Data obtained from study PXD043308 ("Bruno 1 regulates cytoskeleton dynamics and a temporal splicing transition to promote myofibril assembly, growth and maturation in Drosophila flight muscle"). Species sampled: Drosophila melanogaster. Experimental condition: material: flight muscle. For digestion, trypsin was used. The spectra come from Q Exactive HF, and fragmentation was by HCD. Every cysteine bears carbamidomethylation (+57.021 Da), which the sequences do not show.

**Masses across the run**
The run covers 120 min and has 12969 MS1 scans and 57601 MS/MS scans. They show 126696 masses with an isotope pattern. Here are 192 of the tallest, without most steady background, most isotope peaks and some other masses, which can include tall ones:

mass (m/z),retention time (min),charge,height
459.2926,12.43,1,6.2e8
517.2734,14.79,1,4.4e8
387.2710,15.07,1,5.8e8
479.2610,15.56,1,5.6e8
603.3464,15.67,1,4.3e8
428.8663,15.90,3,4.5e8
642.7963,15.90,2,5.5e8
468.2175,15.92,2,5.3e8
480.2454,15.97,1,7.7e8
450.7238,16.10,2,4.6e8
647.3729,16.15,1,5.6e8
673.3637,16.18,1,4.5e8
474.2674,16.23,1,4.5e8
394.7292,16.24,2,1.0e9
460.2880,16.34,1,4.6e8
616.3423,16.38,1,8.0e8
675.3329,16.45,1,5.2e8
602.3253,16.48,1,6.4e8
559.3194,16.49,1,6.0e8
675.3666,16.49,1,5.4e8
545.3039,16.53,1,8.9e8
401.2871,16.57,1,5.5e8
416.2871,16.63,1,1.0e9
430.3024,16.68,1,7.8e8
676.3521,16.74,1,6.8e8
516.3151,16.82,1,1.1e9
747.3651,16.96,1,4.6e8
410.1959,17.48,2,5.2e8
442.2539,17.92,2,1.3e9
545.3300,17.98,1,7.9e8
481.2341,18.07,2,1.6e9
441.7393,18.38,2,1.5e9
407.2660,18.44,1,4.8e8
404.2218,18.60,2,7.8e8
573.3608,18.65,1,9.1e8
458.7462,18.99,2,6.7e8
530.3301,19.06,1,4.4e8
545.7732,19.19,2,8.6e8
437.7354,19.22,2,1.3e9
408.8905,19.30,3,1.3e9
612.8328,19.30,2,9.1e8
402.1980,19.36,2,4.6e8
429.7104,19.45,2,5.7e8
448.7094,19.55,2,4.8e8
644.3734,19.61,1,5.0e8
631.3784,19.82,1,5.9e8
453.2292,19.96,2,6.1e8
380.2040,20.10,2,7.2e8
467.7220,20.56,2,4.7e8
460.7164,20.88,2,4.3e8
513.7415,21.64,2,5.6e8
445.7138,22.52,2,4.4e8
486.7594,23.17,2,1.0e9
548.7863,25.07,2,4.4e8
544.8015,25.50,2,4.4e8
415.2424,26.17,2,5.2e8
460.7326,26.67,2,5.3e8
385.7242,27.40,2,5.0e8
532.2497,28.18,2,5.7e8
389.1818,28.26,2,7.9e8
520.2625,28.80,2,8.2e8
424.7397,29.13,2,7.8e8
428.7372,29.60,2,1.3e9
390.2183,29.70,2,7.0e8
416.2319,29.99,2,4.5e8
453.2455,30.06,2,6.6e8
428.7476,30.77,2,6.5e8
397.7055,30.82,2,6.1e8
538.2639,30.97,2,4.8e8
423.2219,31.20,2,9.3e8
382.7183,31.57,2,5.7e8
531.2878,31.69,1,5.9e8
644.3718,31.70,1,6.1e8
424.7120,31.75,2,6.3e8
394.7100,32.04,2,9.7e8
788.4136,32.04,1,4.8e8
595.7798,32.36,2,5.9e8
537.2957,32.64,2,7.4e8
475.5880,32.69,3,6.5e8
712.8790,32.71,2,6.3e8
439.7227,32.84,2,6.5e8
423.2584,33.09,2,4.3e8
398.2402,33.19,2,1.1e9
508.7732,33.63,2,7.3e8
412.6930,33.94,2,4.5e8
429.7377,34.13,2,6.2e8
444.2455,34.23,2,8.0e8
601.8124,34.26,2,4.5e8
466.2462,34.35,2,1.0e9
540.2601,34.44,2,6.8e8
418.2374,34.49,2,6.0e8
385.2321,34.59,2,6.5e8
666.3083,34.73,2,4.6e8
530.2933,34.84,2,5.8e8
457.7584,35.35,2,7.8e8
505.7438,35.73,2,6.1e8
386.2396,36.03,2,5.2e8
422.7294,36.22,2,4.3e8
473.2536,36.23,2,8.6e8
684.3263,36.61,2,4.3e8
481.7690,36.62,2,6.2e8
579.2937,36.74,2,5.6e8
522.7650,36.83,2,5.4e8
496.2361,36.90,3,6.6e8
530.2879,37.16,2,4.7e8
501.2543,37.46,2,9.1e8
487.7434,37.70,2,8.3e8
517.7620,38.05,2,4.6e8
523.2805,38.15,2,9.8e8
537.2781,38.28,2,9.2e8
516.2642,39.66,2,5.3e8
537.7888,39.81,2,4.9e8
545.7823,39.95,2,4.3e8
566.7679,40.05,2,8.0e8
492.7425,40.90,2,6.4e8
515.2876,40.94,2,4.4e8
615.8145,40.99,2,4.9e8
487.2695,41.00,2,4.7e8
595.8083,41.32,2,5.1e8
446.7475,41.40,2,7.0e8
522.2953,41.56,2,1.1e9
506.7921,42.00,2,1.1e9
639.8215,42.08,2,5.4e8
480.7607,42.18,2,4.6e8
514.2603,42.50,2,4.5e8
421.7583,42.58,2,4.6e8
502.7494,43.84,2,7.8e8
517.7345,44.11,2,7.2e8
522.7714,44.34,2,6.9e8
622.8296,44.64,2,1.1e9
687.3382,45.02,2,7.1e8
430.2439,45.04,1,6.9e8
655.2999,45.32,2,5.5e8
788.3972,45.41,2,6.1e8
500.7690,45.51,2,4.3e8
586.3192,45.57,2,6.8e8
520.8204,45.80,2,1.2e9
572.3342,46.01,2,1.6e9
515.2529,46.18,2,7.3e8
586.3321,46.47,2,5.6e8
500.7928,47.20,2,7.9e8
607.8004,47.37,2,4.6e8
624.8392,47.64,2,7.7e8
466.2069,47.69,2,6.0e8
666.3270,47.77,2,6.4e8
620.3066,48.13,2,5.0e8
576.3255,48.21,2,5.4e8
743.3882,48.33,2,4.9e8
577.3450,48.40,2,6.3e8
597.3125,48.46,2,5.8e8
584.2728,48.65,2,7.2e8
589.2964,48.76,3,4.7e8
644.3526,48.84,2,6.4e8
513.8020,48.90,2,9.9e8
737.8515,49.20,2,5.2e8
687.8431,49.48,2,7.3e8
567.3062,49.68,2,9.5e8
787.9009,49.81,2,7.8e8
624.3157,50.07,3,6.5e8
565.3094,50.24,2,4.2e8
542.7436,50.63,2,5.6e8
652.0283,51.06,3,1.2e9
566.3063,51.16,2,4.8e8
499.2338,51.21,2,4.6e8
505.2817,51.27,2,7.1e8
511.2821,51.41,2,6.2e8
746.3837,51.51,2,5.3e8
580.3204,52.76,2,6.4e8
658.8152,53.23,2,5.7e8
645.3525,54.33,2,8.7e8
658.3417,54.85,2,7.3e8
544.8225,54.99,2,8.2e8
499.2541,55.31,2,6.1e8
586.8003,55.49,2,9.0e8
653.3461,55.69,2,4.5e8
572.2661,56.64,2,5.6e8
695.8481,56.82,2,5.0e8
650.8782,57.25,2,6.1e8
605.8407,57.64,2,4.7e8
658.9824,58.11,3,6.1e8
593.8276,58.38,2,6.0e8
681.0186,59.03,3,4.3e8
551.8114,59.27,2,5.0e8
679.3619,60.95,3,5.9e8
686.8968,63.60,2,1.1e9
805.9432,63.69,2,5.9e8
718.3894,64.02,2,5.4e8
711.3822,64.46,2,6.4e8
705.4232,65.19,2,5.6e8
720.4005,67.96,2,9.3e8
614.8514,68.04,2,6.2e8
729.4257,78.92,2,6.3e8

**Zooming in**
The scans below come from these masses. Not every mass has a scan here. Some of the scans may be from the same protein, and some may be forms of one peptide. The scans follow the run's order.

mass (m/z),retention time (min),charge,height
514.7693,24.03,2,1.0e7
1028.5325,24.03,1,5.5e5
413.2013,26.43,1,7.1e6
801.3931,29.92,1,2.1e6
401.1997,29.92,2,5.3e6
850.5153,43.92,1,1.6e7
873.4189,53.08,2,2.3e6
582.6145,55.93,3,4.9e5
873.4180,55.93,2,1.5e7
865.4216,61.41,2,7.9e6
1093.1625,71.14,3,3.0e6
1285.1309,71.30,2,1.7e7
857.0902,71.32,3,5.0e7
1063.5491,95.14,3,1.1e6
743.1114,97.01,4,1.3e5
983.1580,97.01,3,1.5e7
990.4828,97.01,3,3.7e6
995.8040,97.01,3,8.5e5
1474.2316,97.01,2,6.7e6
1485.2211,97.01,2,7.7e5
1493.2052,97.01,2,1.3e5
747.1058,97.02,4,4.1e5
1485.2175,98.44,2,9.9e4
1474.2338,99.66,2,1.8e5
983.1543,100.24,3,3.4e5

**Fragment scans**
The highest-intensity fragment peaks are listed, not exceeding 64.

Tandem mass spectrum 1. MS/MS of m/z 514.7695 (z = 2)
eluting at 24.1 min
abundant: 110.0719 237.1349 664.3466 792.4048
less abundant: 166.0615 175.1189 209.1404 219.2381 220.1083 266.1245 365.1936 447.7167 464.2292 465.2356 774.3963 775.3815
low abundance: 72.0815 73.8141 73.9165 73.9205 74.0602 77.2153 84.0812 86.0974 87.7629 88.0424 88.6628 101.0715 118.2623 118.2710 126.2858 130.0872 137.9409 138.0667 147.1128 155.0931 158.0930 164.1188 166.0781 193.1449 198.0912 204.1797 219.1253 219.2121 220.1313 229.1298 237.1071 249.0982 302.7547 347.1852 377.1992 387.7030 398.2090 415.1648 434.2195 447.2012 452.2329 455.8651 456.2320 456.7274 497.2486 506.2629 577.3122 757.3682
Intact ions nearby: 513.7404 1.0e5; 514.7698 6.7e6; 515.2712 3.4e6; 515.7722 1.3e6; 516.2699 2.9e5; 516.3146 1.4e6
Possible identities:
- VHQSISMAR - very strong
From: Glutathione S-transferase S1 (GstS1, P41043)
Matched peaks: 72.0815 Imm-V, 86.0974 Imm-L/I, 101.0715 Imm-Q, 110.0719 Imm-H, 158.0930 y_1-17, 175.1189 y_1, 209.1404 a_2, 219.1253 b_2-18, 229.1298 y_2-17, 237.1349 b_2, 266.1245 internal-HQ, 347.1852 b_3-18, 365.1936 b_3, 377.1992 y_3, 387.7030 y_7-18(2+), 434.2195 b_4-18, 447.2012 y_4-17, 456.2320 y_8-18(2+), 464.2292 y_4, 465.2356 y_8(2+), 577.3122 y_5, 664.3466 y_6, 774.3963 y_7-18, 775.3815 y_7-17, 792.4048 y_7

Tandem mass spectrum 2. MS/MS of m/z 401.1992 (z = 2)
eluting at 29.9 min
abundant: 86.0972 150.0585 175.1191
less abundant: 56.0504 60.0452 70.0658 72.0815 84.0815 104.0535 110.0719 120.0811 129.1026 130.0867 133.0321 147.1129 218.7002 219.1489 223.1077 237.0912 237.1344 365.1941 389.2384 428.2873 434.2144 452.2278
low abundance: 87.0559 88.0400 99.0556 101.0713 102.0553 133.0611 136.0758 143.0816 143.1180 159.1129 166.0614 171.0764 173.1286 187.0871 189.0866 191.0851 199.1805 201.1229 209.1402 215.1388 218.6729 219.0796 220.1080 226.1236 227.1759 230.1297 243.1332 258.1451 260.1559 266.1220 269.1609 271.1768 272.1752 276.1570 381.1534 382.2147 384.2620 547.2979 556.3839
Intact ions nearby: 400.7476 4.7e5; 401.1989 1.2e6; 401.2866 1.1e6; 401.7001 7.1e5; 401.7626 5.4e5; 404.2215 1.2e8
Compared with scan 1, the neutral mass is about 227.14 Da lighter. Shared peaks include scan 1's b_2 and b_3. Shifted by that mass: that scan's y_3 to 150.0585 (y_1 here), y_4 to 237.0912 (y_2 here).
Possible identities:
- VHQSISM - strong
From: Glutathione S-transferase S1 (GstS1, P41043)
Matched peaks: 60.0452 Imm-S, 72.0815 Imm-V, 86.0972 Imm-L/I, 101.0713 Imm-Q, 104.0535 Imm-M, 110.0719 Imm-H, 150.0585 y_1, 173.1286 internal-SI-28, 201.1229 internal-SI, 209.1402 a_2, 219.0796 y_2-18, 237.0912 y_2, 237.1344 b_2, 365.1941 b_3, 434.2144 b_4-18, 452.2278 b_4, 547.2979 b_5-18

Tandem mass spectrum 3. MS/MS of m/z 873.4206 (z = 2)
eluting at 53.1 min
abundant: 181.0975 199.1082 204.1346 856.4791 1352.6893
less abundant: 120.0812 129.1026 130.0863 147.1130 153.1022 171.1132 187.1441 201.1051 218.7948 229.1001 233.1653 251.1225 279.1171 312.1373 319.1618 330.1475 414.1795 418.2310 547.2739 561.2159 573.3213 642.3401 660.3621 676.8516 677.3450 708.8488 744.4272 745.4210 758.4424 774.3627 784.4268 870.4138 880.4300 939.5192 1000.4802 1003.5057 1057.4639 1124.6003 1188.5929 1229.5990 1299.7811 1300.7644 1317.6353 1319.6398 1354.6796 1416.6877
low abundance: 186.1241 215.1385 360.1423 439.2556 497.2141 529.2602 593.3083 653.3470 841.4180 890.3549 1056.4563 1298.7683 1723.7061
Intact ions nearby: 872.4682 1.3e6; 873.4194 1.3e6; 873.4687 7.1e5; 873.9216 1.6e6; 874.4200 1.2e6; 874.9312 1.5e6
Possible identities:
- PTMPMGQM[+15.9949]PVLEVDGK - very strong
From: Glutathione S-transferase S1 (GstS1, P41043)
Matched peaks: 129.1026 y_1-18, 130.0863 y_1-17, 147.1130 y_1, 171.1132 a_2, 181.0975 b_2-18, 186.1241 y_2-18, 199.1082 b_2, 201.1051 internal-MP-28, 204.1346 y_2, 229.1001 internal-MP, 312.1373 b_3-18, 319.1618 y_3, 330.1475 b_3, 360.1423 internal-MPM, 414.1795 internal-PMGQ, 418.2310 y_4, 439.2556 internal-PVLE, 529.2602 y_5-18, 547.2739 y_5, 561.2159 internal-PMGQM[+15.9949], 653.3470 internal-PVLEVD, 660.3621 y_6, 676.8516 y_13-64(2+), 708.8488 y_13(2+), 774.3627 y_14(2+), 841.4180 parent-64(2+), 856.4791 y_8, 890.3549 b_8, 939.5192 y_9-64, 1003.5057 y_9, 1124.6003 y_11-64, 1188.5929 y_11, 1319.6398 y_12, 1352.6893 y_13-64, 1416.6877 y_13

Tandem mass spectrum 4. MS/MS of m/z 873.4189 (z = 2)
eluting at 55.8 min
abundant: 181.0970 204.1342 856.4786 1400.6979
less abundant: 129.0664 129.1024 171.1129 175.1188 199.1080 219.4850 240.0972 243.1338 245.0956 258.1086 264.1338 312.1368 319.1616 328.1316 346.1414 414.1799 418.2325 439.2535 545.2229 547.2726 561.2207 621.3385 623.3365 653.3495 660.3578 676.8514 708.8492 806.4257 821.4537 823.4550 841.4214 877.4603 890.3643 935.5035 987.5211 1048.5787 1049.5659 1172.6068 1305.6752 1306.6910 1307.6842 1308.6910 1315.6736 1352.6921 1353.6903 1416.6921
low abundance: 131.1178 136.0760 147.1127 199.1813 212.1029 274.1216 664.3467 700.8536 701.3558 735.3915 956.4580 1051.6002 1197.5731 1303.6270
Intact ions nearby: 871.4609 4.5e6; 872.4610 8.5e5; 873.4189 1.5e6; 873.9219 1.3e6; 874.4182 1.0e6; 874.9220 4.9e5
Same precursor as scan 3, but 3 min later. A modification may sit on another residue here, which would move the fragments between the two sites. The peaks in common include scan 3's b_8, y_1, y_2, y_3, y_4, y_5, y_6 and y_8.
Possible identities:
- PTM[+15.9949]PMGQMPVLEVDGK - very strong
From: Glutathione S-transferase S1 (GstS1, P41043)
Matched peaks: 129.1024 y_1-18, 147.1127 y_1, 171.1129 a_2, 181.0970 b_2-18, 199.1080 b_2, 204.1342 y_2, 243.1338 internal-LE, 245.0956 internal-M[+15.9949]P, 319.1616 y_3, 328.1316 b_3-18, 346.1414 b_3, 414.1799 internal-PMGQ, 418.2325 y_4, 439.2535 internal-PVLE, 545.2229 internal-PMGQM, 547.2726 y_5, 653.3495 internal-PVLEVD, 660.3578 y_6, 700.8536 y_13(2+), 701.3558 y_13(2+) iso1, 841.4214 parent-64(2+), 856.4786 y_8, 890.3643 b_8, 987.5211 y_9, 1172.6068 y_11, 1303.6270 y_12, 1400.6979 y_13

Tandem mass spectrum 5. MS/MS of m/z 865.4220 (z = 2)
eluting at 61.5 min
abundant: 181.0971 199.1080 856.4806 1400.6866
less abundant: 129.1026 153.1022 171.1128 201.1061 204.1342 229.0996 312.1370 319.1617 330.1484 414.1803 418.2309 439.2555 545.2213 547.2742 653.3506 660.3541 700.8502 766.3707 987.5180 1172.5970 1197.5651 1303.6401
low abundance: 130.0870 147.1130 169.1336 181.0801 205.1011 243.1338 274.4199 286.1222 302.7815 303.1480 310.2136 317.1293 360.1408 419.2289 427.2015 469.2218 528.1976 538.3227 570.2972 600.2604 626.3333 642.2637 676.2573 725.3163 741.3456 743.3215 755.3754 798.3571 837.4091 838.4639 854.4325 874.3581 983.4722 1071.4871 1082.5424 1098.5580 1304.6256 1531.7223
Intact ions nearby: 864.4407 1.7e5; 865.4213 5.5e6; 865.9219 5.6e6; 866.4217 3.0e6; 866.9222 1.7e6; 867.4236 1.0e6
Relative to scan 4, this peptide measures about 15.99 Da lighter. Recurring here: scan 4's y_5, y_6, y_8, y_9, y_11, y_12, y_13 and y_13(2+). Moved by the same mass: scan 4's b_3 to 330.1484, b_8 to 874.3581.
Possible identities:
- PTMPMGQMPVLEVDGK - very strong
From: Glutathione S-transferase S1 (GstS1, P41043)
Matched peaks: 129.1026 y_1-18, 130.0870 y_1-17, 147.1130 y_1, 171.1128 a_2, 181.0971 b_2-18, 199.1080 b_2, 201.1061 internal-MP-28, 204.1342 y_2, 229.0996 internal-MP, 243.1338 internal-LE, 286.1222 internal-PMG, 310.2136 internal-PVL, 312.1370 b_3-18, 317.1293 internal-MGQ, 319.1617 y_3, 330.1484 b_3, 360.1408 internal-MPM, 414.1803 internal-PMGQ, 418.2309 y_4, 427.2015 b_4, 439.2555 internal-PVLE, 538.3227 internal-PVLEV, 545.2213 internal-PMGQM, 547.2742 y_5, 653.3506 internal-PVLEVD, 660.3541 y_6, 700.8502 y_13(2+), 725.3163 b_7-18, 743.3215 b_7, 766.3707 y_14(2+), 838.4639 y_8-18, 856.4806 y_8, 874.3581 b_8, 987.5180 y_9, 1098.5580 y_10-17, 1172.5970 y_11, 1303.6401 y_12, 1400.6866 y_13, 1531.7223 y_14

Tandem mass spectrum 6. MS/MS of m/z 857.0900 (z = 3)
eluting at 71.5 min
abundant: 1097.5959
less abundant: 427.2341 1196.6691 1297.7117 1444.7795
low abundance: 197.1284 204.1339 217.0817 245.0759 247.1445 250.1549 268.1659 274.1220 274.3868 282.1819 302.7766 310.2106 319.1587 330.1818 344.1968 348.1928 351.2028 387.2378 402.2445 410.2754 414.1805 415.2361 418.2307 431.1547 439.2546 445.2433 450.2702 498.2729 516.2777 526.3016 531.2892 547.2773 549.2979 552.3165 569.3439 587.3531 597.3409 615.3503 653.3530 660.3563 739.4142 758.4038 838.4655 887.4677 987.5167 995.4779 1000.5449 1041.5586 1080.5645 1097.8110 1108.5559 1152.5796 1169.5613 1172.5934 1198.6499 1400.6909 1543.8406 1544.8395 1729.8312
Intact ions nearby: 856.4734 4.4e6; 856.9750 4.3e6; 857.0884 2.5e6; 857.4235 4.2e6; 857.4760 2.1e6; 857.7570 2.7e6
Against scan 5, this peptide measures about 839.42 Da heavier. Recurring here: scan 5's y_2, y_3, y_4, y_5, y_6, y_9, y_11 and y_13. Moved by the same mass: scan 5's b_3 to 1169.5613 (b_10 here).
Possible identities:
- DEWPALKPTMPMGQMPVLEVDGK - strong
From: Glutathione S-transferase S1 (GstS1, P41043)
Matched peaks: 204.1339 y_2, 217.0817 a_2, 245.0759 b_2, 319.1587 y_3, 418.2307 y_4, 431.1547 b_3, 547.2773 y_5, 660.3563 y_6, 838.4655 y_8-18, 987.5167 y_9, 1169.5613 b_10, 1172.5934 y_11, 1400.6909 y_13, 1729.8312 y_16

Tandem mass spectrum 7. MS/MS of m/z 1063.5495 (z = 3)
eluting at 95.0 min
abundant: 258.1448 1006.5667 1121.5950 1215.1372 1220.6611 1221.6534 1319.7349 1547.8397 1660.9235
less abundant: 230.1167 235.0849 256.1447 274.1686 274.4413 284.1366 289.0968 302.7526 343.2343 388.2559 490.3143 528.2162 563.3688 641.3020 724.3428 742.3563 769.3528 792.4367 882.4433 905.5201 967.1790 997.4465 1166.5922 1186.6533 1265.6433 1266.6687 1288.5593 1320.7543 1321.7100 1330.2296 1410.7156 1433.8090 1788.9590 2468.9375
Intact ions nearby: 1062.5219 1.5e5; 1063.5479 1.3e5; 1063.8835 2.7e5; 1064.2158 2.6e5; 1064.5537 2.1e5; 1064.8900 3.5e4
Possible identities:
- TVGLCGATPWEDLQIDIVVDTINDFRLK - very strong
From: Glutathione S-transferase S1 (GstS1, P41043)
Matched peaks: 256.1447 internal-PW-28, 258.1448 b_3, 284.1366 internal-PW, 289.0968 internal-CGA, 563.3688 y_4, 641.3020 b_7-18, 742.3563 b_8-18, 769.3528 internal-PWEDLQ, 792.4367 y_6, 905.5201 y_7, 1006.5667 y_8, 1121.5950 y_9, 1215.1372 y_20(2+), 1220.6611 y_10, 1319.7349 y_11, 1547.8397 y_13, 1660.9235 y_14

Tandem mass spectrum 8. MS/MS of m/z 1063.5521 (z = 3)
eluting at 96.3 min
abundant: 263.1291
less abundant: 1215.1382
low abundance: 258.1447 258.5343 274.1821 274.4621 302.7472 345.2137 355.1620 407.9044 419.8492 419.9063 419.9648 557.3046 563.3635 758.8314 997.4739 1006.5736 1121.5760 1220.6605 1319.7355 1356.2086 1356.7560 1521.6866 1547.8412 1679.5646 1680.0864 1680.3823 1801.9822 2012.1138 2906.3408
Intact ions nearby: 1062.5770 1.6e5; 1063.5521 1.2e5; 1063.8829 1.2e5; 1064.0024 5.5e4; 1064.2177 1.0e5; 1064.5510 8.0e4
Same precursor as scan 7. Recurring here: scan 7's b_3, y_4, y_8, y_9, y_10, y_11, y_13 and y_20(2+).
Possible identities:
- TVGLCGATPWEDLQIDIVVDTINDFRLK - strong
From: Glutathione S-transferase S1 (GstS1, P41043)
Matched peaks: 258.1447 b_3, 563.3635 y_4, 1006.5736 y_8, 1121.5760 y_9, 1215.1382 y_20(2+), 1220.6605 y_10, 1319.7355 y_11, 1547.8412 y_13

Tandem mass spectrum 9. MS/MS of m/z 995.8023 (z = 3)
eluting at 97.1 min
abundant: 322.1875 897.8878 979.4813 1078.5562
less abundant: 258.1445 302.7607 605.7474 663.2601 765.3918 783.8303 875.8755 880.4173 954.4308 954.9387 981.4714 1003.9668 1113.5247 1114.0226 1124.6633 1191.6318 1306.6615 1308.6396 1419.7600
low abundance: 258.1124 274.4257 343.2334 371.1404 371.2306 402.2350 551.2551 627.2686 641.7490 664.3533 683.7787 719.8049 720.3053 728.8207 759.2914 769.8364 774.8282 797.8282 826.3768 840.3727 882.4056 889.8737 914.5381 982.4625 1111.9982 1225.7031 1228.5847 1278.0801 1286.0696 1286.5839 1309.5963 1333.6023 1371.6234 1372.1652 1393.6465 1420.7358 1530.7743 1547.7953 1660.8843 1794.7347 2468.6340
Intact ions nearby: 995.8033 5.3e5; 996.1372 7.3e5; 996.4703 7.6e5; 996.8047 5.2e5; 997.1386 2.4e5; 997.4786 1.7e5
Possible identities:
- TVGLCGATPWEDLQIDIVVDTINDFR and a calcium ion in place of two protons (+37.947 Da), position not fixed by the fragments - strong
From: Glutathione S-transferase S1 (GstS1, P41043)
Matched peaks: 258.1445 b_3, 322.1875 y_2, 343.2334 a_4, 371.2306 b_4, 551.2551 y_4, 664.3533 y_5, 765.3918 y_6, 880.4173 y_7, 979.4813 y_8, 1078.5562 y_9, 1113.5247 y_18(2+), 1114.0226 y_18(2+) iso1, 1191.6318 y_10, 1306.6615 y_11, 1419.7600 y_12, 1530.7743 y_13-17, 1547.7953 y_13, 1660.8843 y_14, 1794.7347 b_16

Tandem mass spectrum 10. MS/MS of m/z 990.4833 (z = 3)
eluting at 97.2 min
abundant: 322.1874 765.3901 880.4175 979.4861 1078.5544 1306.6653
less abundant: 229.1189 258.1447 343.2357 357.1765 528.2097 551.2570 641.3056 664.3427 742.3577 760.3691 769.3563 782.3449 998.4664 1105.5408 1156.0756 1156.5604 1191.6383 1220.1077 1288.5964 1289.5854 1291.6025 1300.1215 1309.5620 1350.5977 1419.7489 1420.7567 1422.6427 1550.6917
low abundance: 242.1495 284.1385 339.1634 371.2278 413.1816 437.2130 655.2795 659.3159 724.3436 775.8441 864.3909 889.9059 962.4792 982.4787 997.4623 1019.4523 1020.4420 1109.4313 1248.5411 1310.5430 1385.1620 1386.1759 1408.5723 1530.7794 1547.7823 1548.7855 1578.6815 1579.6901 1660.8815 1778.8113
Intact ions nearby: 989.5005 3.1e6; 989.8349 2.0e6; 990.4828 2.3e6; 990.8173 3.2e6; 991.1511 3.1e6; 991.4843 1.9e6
Relative to scan 9, this peptide measures about 15.96 Da lighter. The peaks in common include that scan's y_6, y_7, y_8, y_9, y_10, y_11, y_12 and y_14. Shifted by that mass, divided by the ion's charge: that scan's b_16 to 1778.8113, y_18(2+) to 1105.5408.
Possible identities:
- TVGLCGATPWEDLQIDIVVDTINDFR, carrying a sodium ion in place of a proton (+21.982 Da) at an undetermined site - strong
From: Glutathione S-transferase S1 (GstS1, P41043)
Matched peaks: 229.1189 internal-DL, 242.1495 internal-LQ, 258.1447 b_3, 284.1385 internal-PW, 322.1874 y_2, 343.2357 a_4, 357.1765 internal-DLQ, 371.2278 b_4, 437.2130 y_3, 551.2570 y_4, 641.3056 b_7-18, 659.3159 b_7, 664.3427 y_5, 742.3577 b_8-18, 760.3691 b_8, 765.3901 y_6, 880.4175 y_7, 979.4861 y_8, 1078.5544 y_9, 1105.5408 y_18(2+), 1156.0756 y_19(2+), 1191.6383 y_10, 1220.1077 y_21(2+), 1291.6025 y_22-17(2+), 1300.1215 y_22(2+), 1306.6653 y_11, 1309.5620 b_12, 1385.1620 y_24(2+), 1419.7489 y_12, 1420.7567 y_12 iso1, 1422.6427 b_13, 1530.7794 y_13-17, 1550.6917 b_14, 1660.8815 y_14, 1778.8113 b_16

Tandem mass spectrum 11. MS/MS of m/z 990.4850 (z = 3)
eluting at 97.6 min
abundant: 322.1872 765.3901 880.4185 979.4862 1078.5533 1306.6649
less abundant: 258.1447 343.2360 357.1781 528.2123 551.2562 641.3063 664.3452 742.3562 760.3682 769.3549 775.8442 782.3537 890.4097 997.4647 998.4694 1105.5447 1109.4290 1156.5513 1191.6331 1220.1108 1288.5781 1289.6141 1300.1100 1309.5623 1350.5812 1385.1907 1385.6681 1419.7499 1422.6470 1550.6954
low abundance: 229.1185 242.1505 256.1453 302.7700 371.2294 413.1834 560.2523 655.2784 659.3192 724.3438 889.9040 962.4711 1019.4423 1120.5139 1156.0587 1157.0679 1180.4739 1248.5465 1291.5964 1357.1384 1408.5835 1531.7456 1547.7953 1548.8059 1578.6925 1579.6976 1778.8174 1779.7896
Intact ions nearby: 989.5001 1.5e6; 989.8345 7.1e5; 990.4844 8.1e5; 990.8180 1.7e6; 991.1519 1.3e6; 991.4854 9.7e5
The same precursor as scan 10 and at about the same time. Shared peaks include that scan's y_9, y_10, y_11, y_12, y_18(2+), y_19(2+), y_21(2+) and y_22(2+).
Possible identities:
- TVGLCGATPWEDLQIDIVVDTINDFR with a sodium ion in place of a proton (+21.982 Da) (unlocalised) - strong
From: Glutathione S-transferase S1 (GstS1, P41043)
Matched peaks: 229.1185 internal-DL, 242.1505 internal-LQ, 258.1447 b_3, 322.1872 y_2, 343.2360 a_4, 357.1781 internal-DLQ, 371.2294 b_4, 551.2562 y_4, 641.3063 b_7-18, 659.3192 b_7, 664.3452 y_5, 742.3562 b_8-18, 760.3682 b_8, 765.3901 y_6, 880.4185 y_7, 962.4711 y_8-17, 979.4862 y_8, 1078.5533 y_9, 1105.5447 y_18(2+), 1156.0587 y_19(2+), 1156.5513 y_19(2+) iso1, 1191.6331 y_10, 1220.1108 y_21(2+), 1291.5964 y_22-17(2+), 1300.1100 y_22(2+), 1306.6649 y_11, 1309.5623 b_12, 1419.7499 y_12, 1422.6470 b_13, 1547.7953 y_13, 1548.8059 y_13 iso1, 1550.6954 b_14, 1778.8174 b_16

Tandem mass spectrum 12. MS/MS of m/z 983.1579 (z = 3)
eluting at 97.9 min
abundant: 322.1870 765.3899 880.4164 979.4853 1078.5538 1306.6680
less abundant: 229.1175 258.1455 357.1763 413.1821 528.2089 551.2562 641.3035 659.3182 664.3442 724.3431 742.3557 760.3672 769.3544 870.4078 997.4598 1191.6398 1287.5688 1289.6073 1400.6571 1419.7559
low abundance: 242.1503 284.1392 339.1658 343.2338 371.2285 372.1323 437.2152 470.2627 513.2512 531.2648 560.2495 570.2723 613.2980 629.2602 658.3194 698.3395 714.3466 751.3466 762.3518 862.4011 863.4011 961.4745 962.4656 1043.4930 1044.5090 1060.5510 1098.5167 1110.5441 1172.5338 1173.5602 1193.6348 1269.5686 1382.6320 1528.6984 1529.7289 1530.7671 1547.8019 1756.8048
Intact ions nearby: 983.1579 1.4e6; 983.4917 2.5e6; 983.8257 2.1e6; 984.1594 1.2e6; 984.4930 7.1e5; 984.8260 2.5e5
Against scan 10, this peptide measures about 21.98 Da lighter. Recurring here: scan 10's y_5, y_6, y_7, y_8, y_9, y_10, y_11 and y_12. Shifted by that mass: that scan's b_12 to 1287.5688, b_13 to 1400.6571, b_14 to 1528.6984, b_16 to 1756.8048.
Possible identities:
- TVGLCGATPWEDLQIDIVVDTINDFR - very strong
From: Glutathione S-transferase S1 (GstS1, P41043)
Matched peaks: 229.1175 internal-DL, 242.1503 internal-LQ, 258.1455 b_3, 284.1392 internal-PW, 322.1870 y_2, 343.2338 a_4, 357.1763 internal-DLQ, 371.2285 b_4, 413.1821 internal-PWE, 437.2152 y_3, 470.2627 internal-DLQI, 513.2512 b_5-18, 528.2089 internal-PWED, 531.2648 b_5, 551.2562 y_4, 570.2723 b_6-18, 641.3035 b_7-18, 659.3182 b_7, 664.3442 y_5, 742.3557 b_8-18, 760.3672 b_8, 765.3899 y_6, 769.3544 internal-PWEDLQ, 862.4011 y_7-18, 863.4011 y_7-17, 880.4164 y_7, 961.4745 y_8-18, 962.4656 y_8-17, 979.4853 y_8, 1043.4930 b_10, 1060.5510 y_9-18, 1078.5538 y_9, 1172.5338 b_11, 1191.6398 y_10, 1269.5686 b_12-18, 1287.5688 b_12, 1306.6680 y_11, 1382.6320 b_13-18, 1400.6571 b_13, 1419.7559 y_12, 1528.6984 b_14, 1530.7671 y_13-17, 1547.8019 y_13, 1756.8048 b_16

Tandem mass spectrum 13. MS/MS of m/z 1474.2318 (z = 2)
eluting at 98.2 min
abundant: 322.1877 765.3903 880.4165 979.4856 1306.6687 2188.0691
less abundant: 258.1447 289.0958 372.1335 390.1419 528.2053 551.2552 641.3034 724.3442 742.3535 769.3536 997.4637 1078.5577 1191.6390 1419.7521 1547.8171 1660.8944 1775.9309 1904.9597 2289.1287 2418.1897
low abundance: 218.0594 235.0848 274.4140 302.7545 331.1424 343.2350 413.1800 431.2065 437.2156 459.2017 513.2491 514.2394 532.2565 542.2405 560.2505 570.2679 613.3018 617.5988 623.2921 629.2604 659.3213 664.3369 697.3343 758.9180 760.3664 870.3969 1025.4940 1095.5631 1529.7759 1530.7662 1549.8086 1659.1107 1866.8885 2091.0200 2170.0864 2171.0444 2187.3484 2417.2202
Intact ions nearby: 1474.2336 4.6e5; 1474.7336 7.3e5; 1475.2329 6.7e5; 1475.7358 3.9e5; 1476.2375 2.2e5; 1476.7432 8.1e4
Same neutral mass as scan 12, at another charge and at about the same time. Recurring here: scan 12's y_6, y_7, y_8, y_9, y_10, y_11, y_12 and y_13.
Possible identities:
- TVGLCGATPWEDLQIDIVVDTINDFR - very strong
From: Glutathione S-transferase S1 (GstS1, P41043)
Matched peaks: 218.0594 internal-CG, 258.1447 b_3, 289.0958 internal-CGA, 322.1877 y_2, 331.1424 internal-GLC, 390.1419 internal-CGAT, 413.1800 internal-PWE, 437.2156 y_3, 513.2491 b_5-18, 551.2552 y_4, 570.2679 b_6-18, 641.3034 b_7-18, 659.3213 b_7, 664.3369 y_5, 742.3535 b_8-18, 760.3664 b_8, 765.3903 y_6, 769.3536 internal-PWEDLQ, 880.4165 y_7, 979.4856 y_8, 1025.4940 b_10-18, 1078.5577 y_9, 1191.6390 y_10, 1306.6687 y_11, 1419.7521 y_12, 1530.7662 y_13-17, 1547.8171 y_13, 1660.8944 y_14, 1775.9309 y_15, 1904.9597 y_16, 2091.0200 y_17, 2170.0864 y_18-18, 2171.0444 y_18-17, 2188.0691 y_18, 2289.1287 y_19, 2417.2202 y_21

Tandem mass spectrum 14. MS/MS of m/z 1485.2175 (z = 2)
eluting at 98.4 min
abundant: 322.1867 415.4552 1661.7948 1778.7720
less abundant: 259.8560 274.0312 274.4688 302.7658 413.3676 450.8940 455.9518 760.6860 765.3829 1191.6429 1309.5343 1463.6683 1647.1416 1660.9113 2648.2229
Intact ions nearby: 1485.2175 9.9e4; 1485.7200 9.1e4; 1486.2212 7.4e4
Possible identities:
- TVGLCGATPWEDLQIDIVVDTINDFR + a sodium ion in place of a proton (+21.982 Da) (site open) - weak
From: Glutathione S-transferase S1 (GstS1, P41043), if the peptide is right
Matched peaks: 322.1867 y_2, 765.3829 y_6, 1191.6429 y_10, 1309.5343 b_12, 1660.9113 y_14, 1778.7720 b_16, 2648.2229 b_24

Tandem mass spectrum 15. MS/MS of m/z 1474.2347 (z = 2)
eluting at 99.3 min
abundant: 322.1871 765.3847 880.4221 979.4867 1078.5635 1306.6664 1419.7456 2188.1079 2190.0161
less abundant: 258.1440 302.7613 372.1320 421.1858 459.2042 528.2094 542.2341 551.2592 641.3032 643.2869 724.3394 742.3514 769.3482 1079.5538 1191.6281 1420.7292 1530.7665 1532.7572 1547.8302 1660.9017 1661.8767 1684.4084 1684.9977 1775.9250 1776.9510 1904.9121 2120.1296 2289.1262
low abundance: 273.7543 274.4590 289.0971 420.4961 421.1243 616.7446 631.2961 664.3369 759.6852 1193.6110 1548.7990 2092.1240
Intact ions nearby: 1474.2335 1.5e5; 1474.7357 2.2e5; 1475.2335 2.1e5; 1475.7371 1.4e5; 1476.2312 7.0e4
The same neutral mass as scan 12, at another charge. Recurring here: scan 12's y_6, y_7, y_8, y_9, y_10, y_11, y_12 and y_13.
Possible identities:
- TVGLCGATPWEDLQIDIVVDTINDFR - very strong
From: Glutathione S-transferase S1 (GstS1, P41043)
Matched peaks: 258.1440 b_3, 289.0971 internal-CGA, 322.1871 y_2, 528.2094 internal-PWED, 551.2592 y_4, 641.3032 b_7-18, 664.3369 y_5, 742.3514 b_8-18, 765.3847 y_6, 769.3482 internal-PWEDLQ, 880.4221 y_7, 979.4867 y_8, 1078.5635 y_9, 1191.6281 y_10, 1306.6664 y_11, 1419.7456 y_12, 1530.7665 y_13-17, 1547.8302 y_13, 1660.9017 y_14, 1775.9250 y_15, 2188.1079 y_18, 2289.1262 y_19

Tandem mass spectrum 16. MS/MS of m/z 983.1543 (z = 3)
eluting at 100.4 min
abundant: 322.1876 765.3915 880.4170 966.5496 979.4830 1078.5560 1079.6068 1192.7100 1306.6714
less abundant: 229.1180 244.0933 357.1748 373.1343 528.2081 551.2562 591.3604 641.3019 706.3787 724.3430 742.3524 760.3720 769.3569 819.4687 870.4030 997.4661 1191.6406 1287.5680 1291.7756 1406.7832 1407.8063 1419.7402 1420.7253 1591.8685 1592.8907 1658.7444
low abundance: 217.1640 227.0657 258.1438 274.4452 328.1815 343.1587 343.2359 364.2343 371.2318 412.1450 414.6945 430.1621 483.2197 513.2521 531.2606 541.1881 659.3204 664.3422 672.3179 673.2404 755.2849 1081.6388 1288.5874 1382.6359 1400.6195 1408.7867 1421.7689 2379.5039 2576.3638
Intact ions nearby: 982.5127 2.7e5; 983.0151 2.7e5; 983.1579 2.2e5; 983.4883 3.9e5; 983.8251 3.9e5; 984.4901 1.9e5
The same neutral mass as scan 13, in a different charge state, but 2 min later. Shared peaks include scan 13's y_5, y_6, y_7, y_8, y_9, y_10, y_11 and y_12.
Possible identities:
- TVGLCGATPWEDLQIDIVVDTINDFR - very strong
From: Glutathione S-transferase S1 (GstS1, P41043)
Matched peaks: 229.1180 internal-DL, 258.1438 b_3, 322.1876 y_2, 343.2359 a_4, 357.1748 internal-DLQ, 371.2318 b_4, 513.2521 b_5-18, 528.2081 internal-PWED, 531.2606 b_5, 551.2562 y_4, 641.3019 b_7-18, 659.3204 b_7, 664.3422 y_5, 742.3524 b_8-18, 760.3720 b_8, 765.3915 y_6, 769.3569 internal-PWEDLQ, 880.4170 y_7, 979.4830 y_8, 1078.5560 y_9, 1191.6406 y_10, 1287.5680 b_12, 1306.6714 y_11, 1382.6359 b_13-18, 1419.7402 y_12

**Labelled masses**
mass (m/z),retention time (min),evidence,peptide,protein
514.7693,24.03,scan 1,VHQSISMAR,GstS1
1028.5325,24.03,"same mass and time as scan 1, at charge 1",VHQSISMAR,GstS1
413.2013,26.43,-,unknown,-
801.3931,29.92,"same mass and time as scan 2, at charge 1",VHQSISM,GstS1
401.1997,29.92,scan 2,VHQSISM,GstS1
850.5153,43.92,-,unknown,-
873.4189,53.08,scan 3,PTMPMGQM[+15.9949]PVLEVDGK,GstS1
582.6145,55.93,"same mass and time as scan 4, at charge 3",PTM[+15.9949]PMGQMPVLEVDGK,GstS1
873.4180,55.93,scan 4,PTM[+15.9949]PMGQMPVLEVDGK,GstS1
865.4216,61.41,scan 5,PTMPMGQMPVLEVDGK,GstS1
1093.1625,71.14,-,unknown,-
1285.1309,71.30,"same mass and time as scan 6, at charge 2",DEWPALKPTMPMGQMPVLEVDGK,GstS1
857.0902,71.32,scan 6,DEWPALKPTMPMGQMPVLEVDGK,GstS1
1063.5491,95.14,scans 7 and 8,TVGLCGATPWEDLQIDIVVDTINDFRLK,GstS1
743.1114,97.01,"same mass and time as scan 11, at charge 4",TVGLCGATPWEDLQIDIVVDTINDFR with a sodium ion in place of a proton (+21.982 Da) (unlocalised),GstS1
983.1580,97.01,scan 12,TVGLCGATPWEDLQIDIVVDTINDFR,GstS1
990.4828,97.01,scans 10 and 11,"TVGLCGATPWEDLQIDIVVDTINDFR plus a sodium ion in place of a proton (+21.982 Da), site not determined",GstS1
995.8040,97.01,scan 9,TVGLCGATPWEDLQIDIVVDTINDFR with a calcium ion in place of two protons (+37.947 Da) (unlocalised),GstS1
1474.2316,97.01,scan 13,TVGLCGATPWEDLQIDIVVDTINDFR,GstS1
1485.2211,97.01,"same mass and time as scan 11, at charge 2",TVGLCGATPWEDLQIDIVVDTINDFR with a sodium ion in place of a proton (+21.982 Da); the site is not settled,GstS1
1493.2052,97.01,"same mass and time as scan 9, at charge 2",TVGLCGATPWEDLQIDIVVDTINDFR + a calcium ion in place of two protons (+37.947 Da) (site open),GstS1
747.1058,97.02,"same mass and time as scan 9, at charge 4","TVGLCGATPWEDLQIDIVVDTINDFR, carrying a calcium ion in place of two protons (+37.947 Da) at an undetermined site",GstS1
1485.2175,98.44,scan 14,TVGLCGATPWEDLQIDIVVDTINDFR with a sodium ion in place of a proton (+21.982 Da); the site is not settled (only a guess),"GstS1, if the peptide is right"
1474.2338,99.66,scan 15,TVGLCGATPWEDLQIDIVVDTINDFR,GstS1
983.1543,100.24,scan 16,TVGLCGATPWEDLQIDIVVDTINDFR,GstS1

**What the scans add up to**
- Scans 1, 2, 3, 4, 5, 6, 7, 8, 9, 10, 11, 12, 13, 15 and 16: 6 peptides of Glutathione S-transferase S1 (GstS1, P41043). These scans cover residues 83-105, 107-115 and 120-147 of its 249 residues. Scan 14 may belong here too.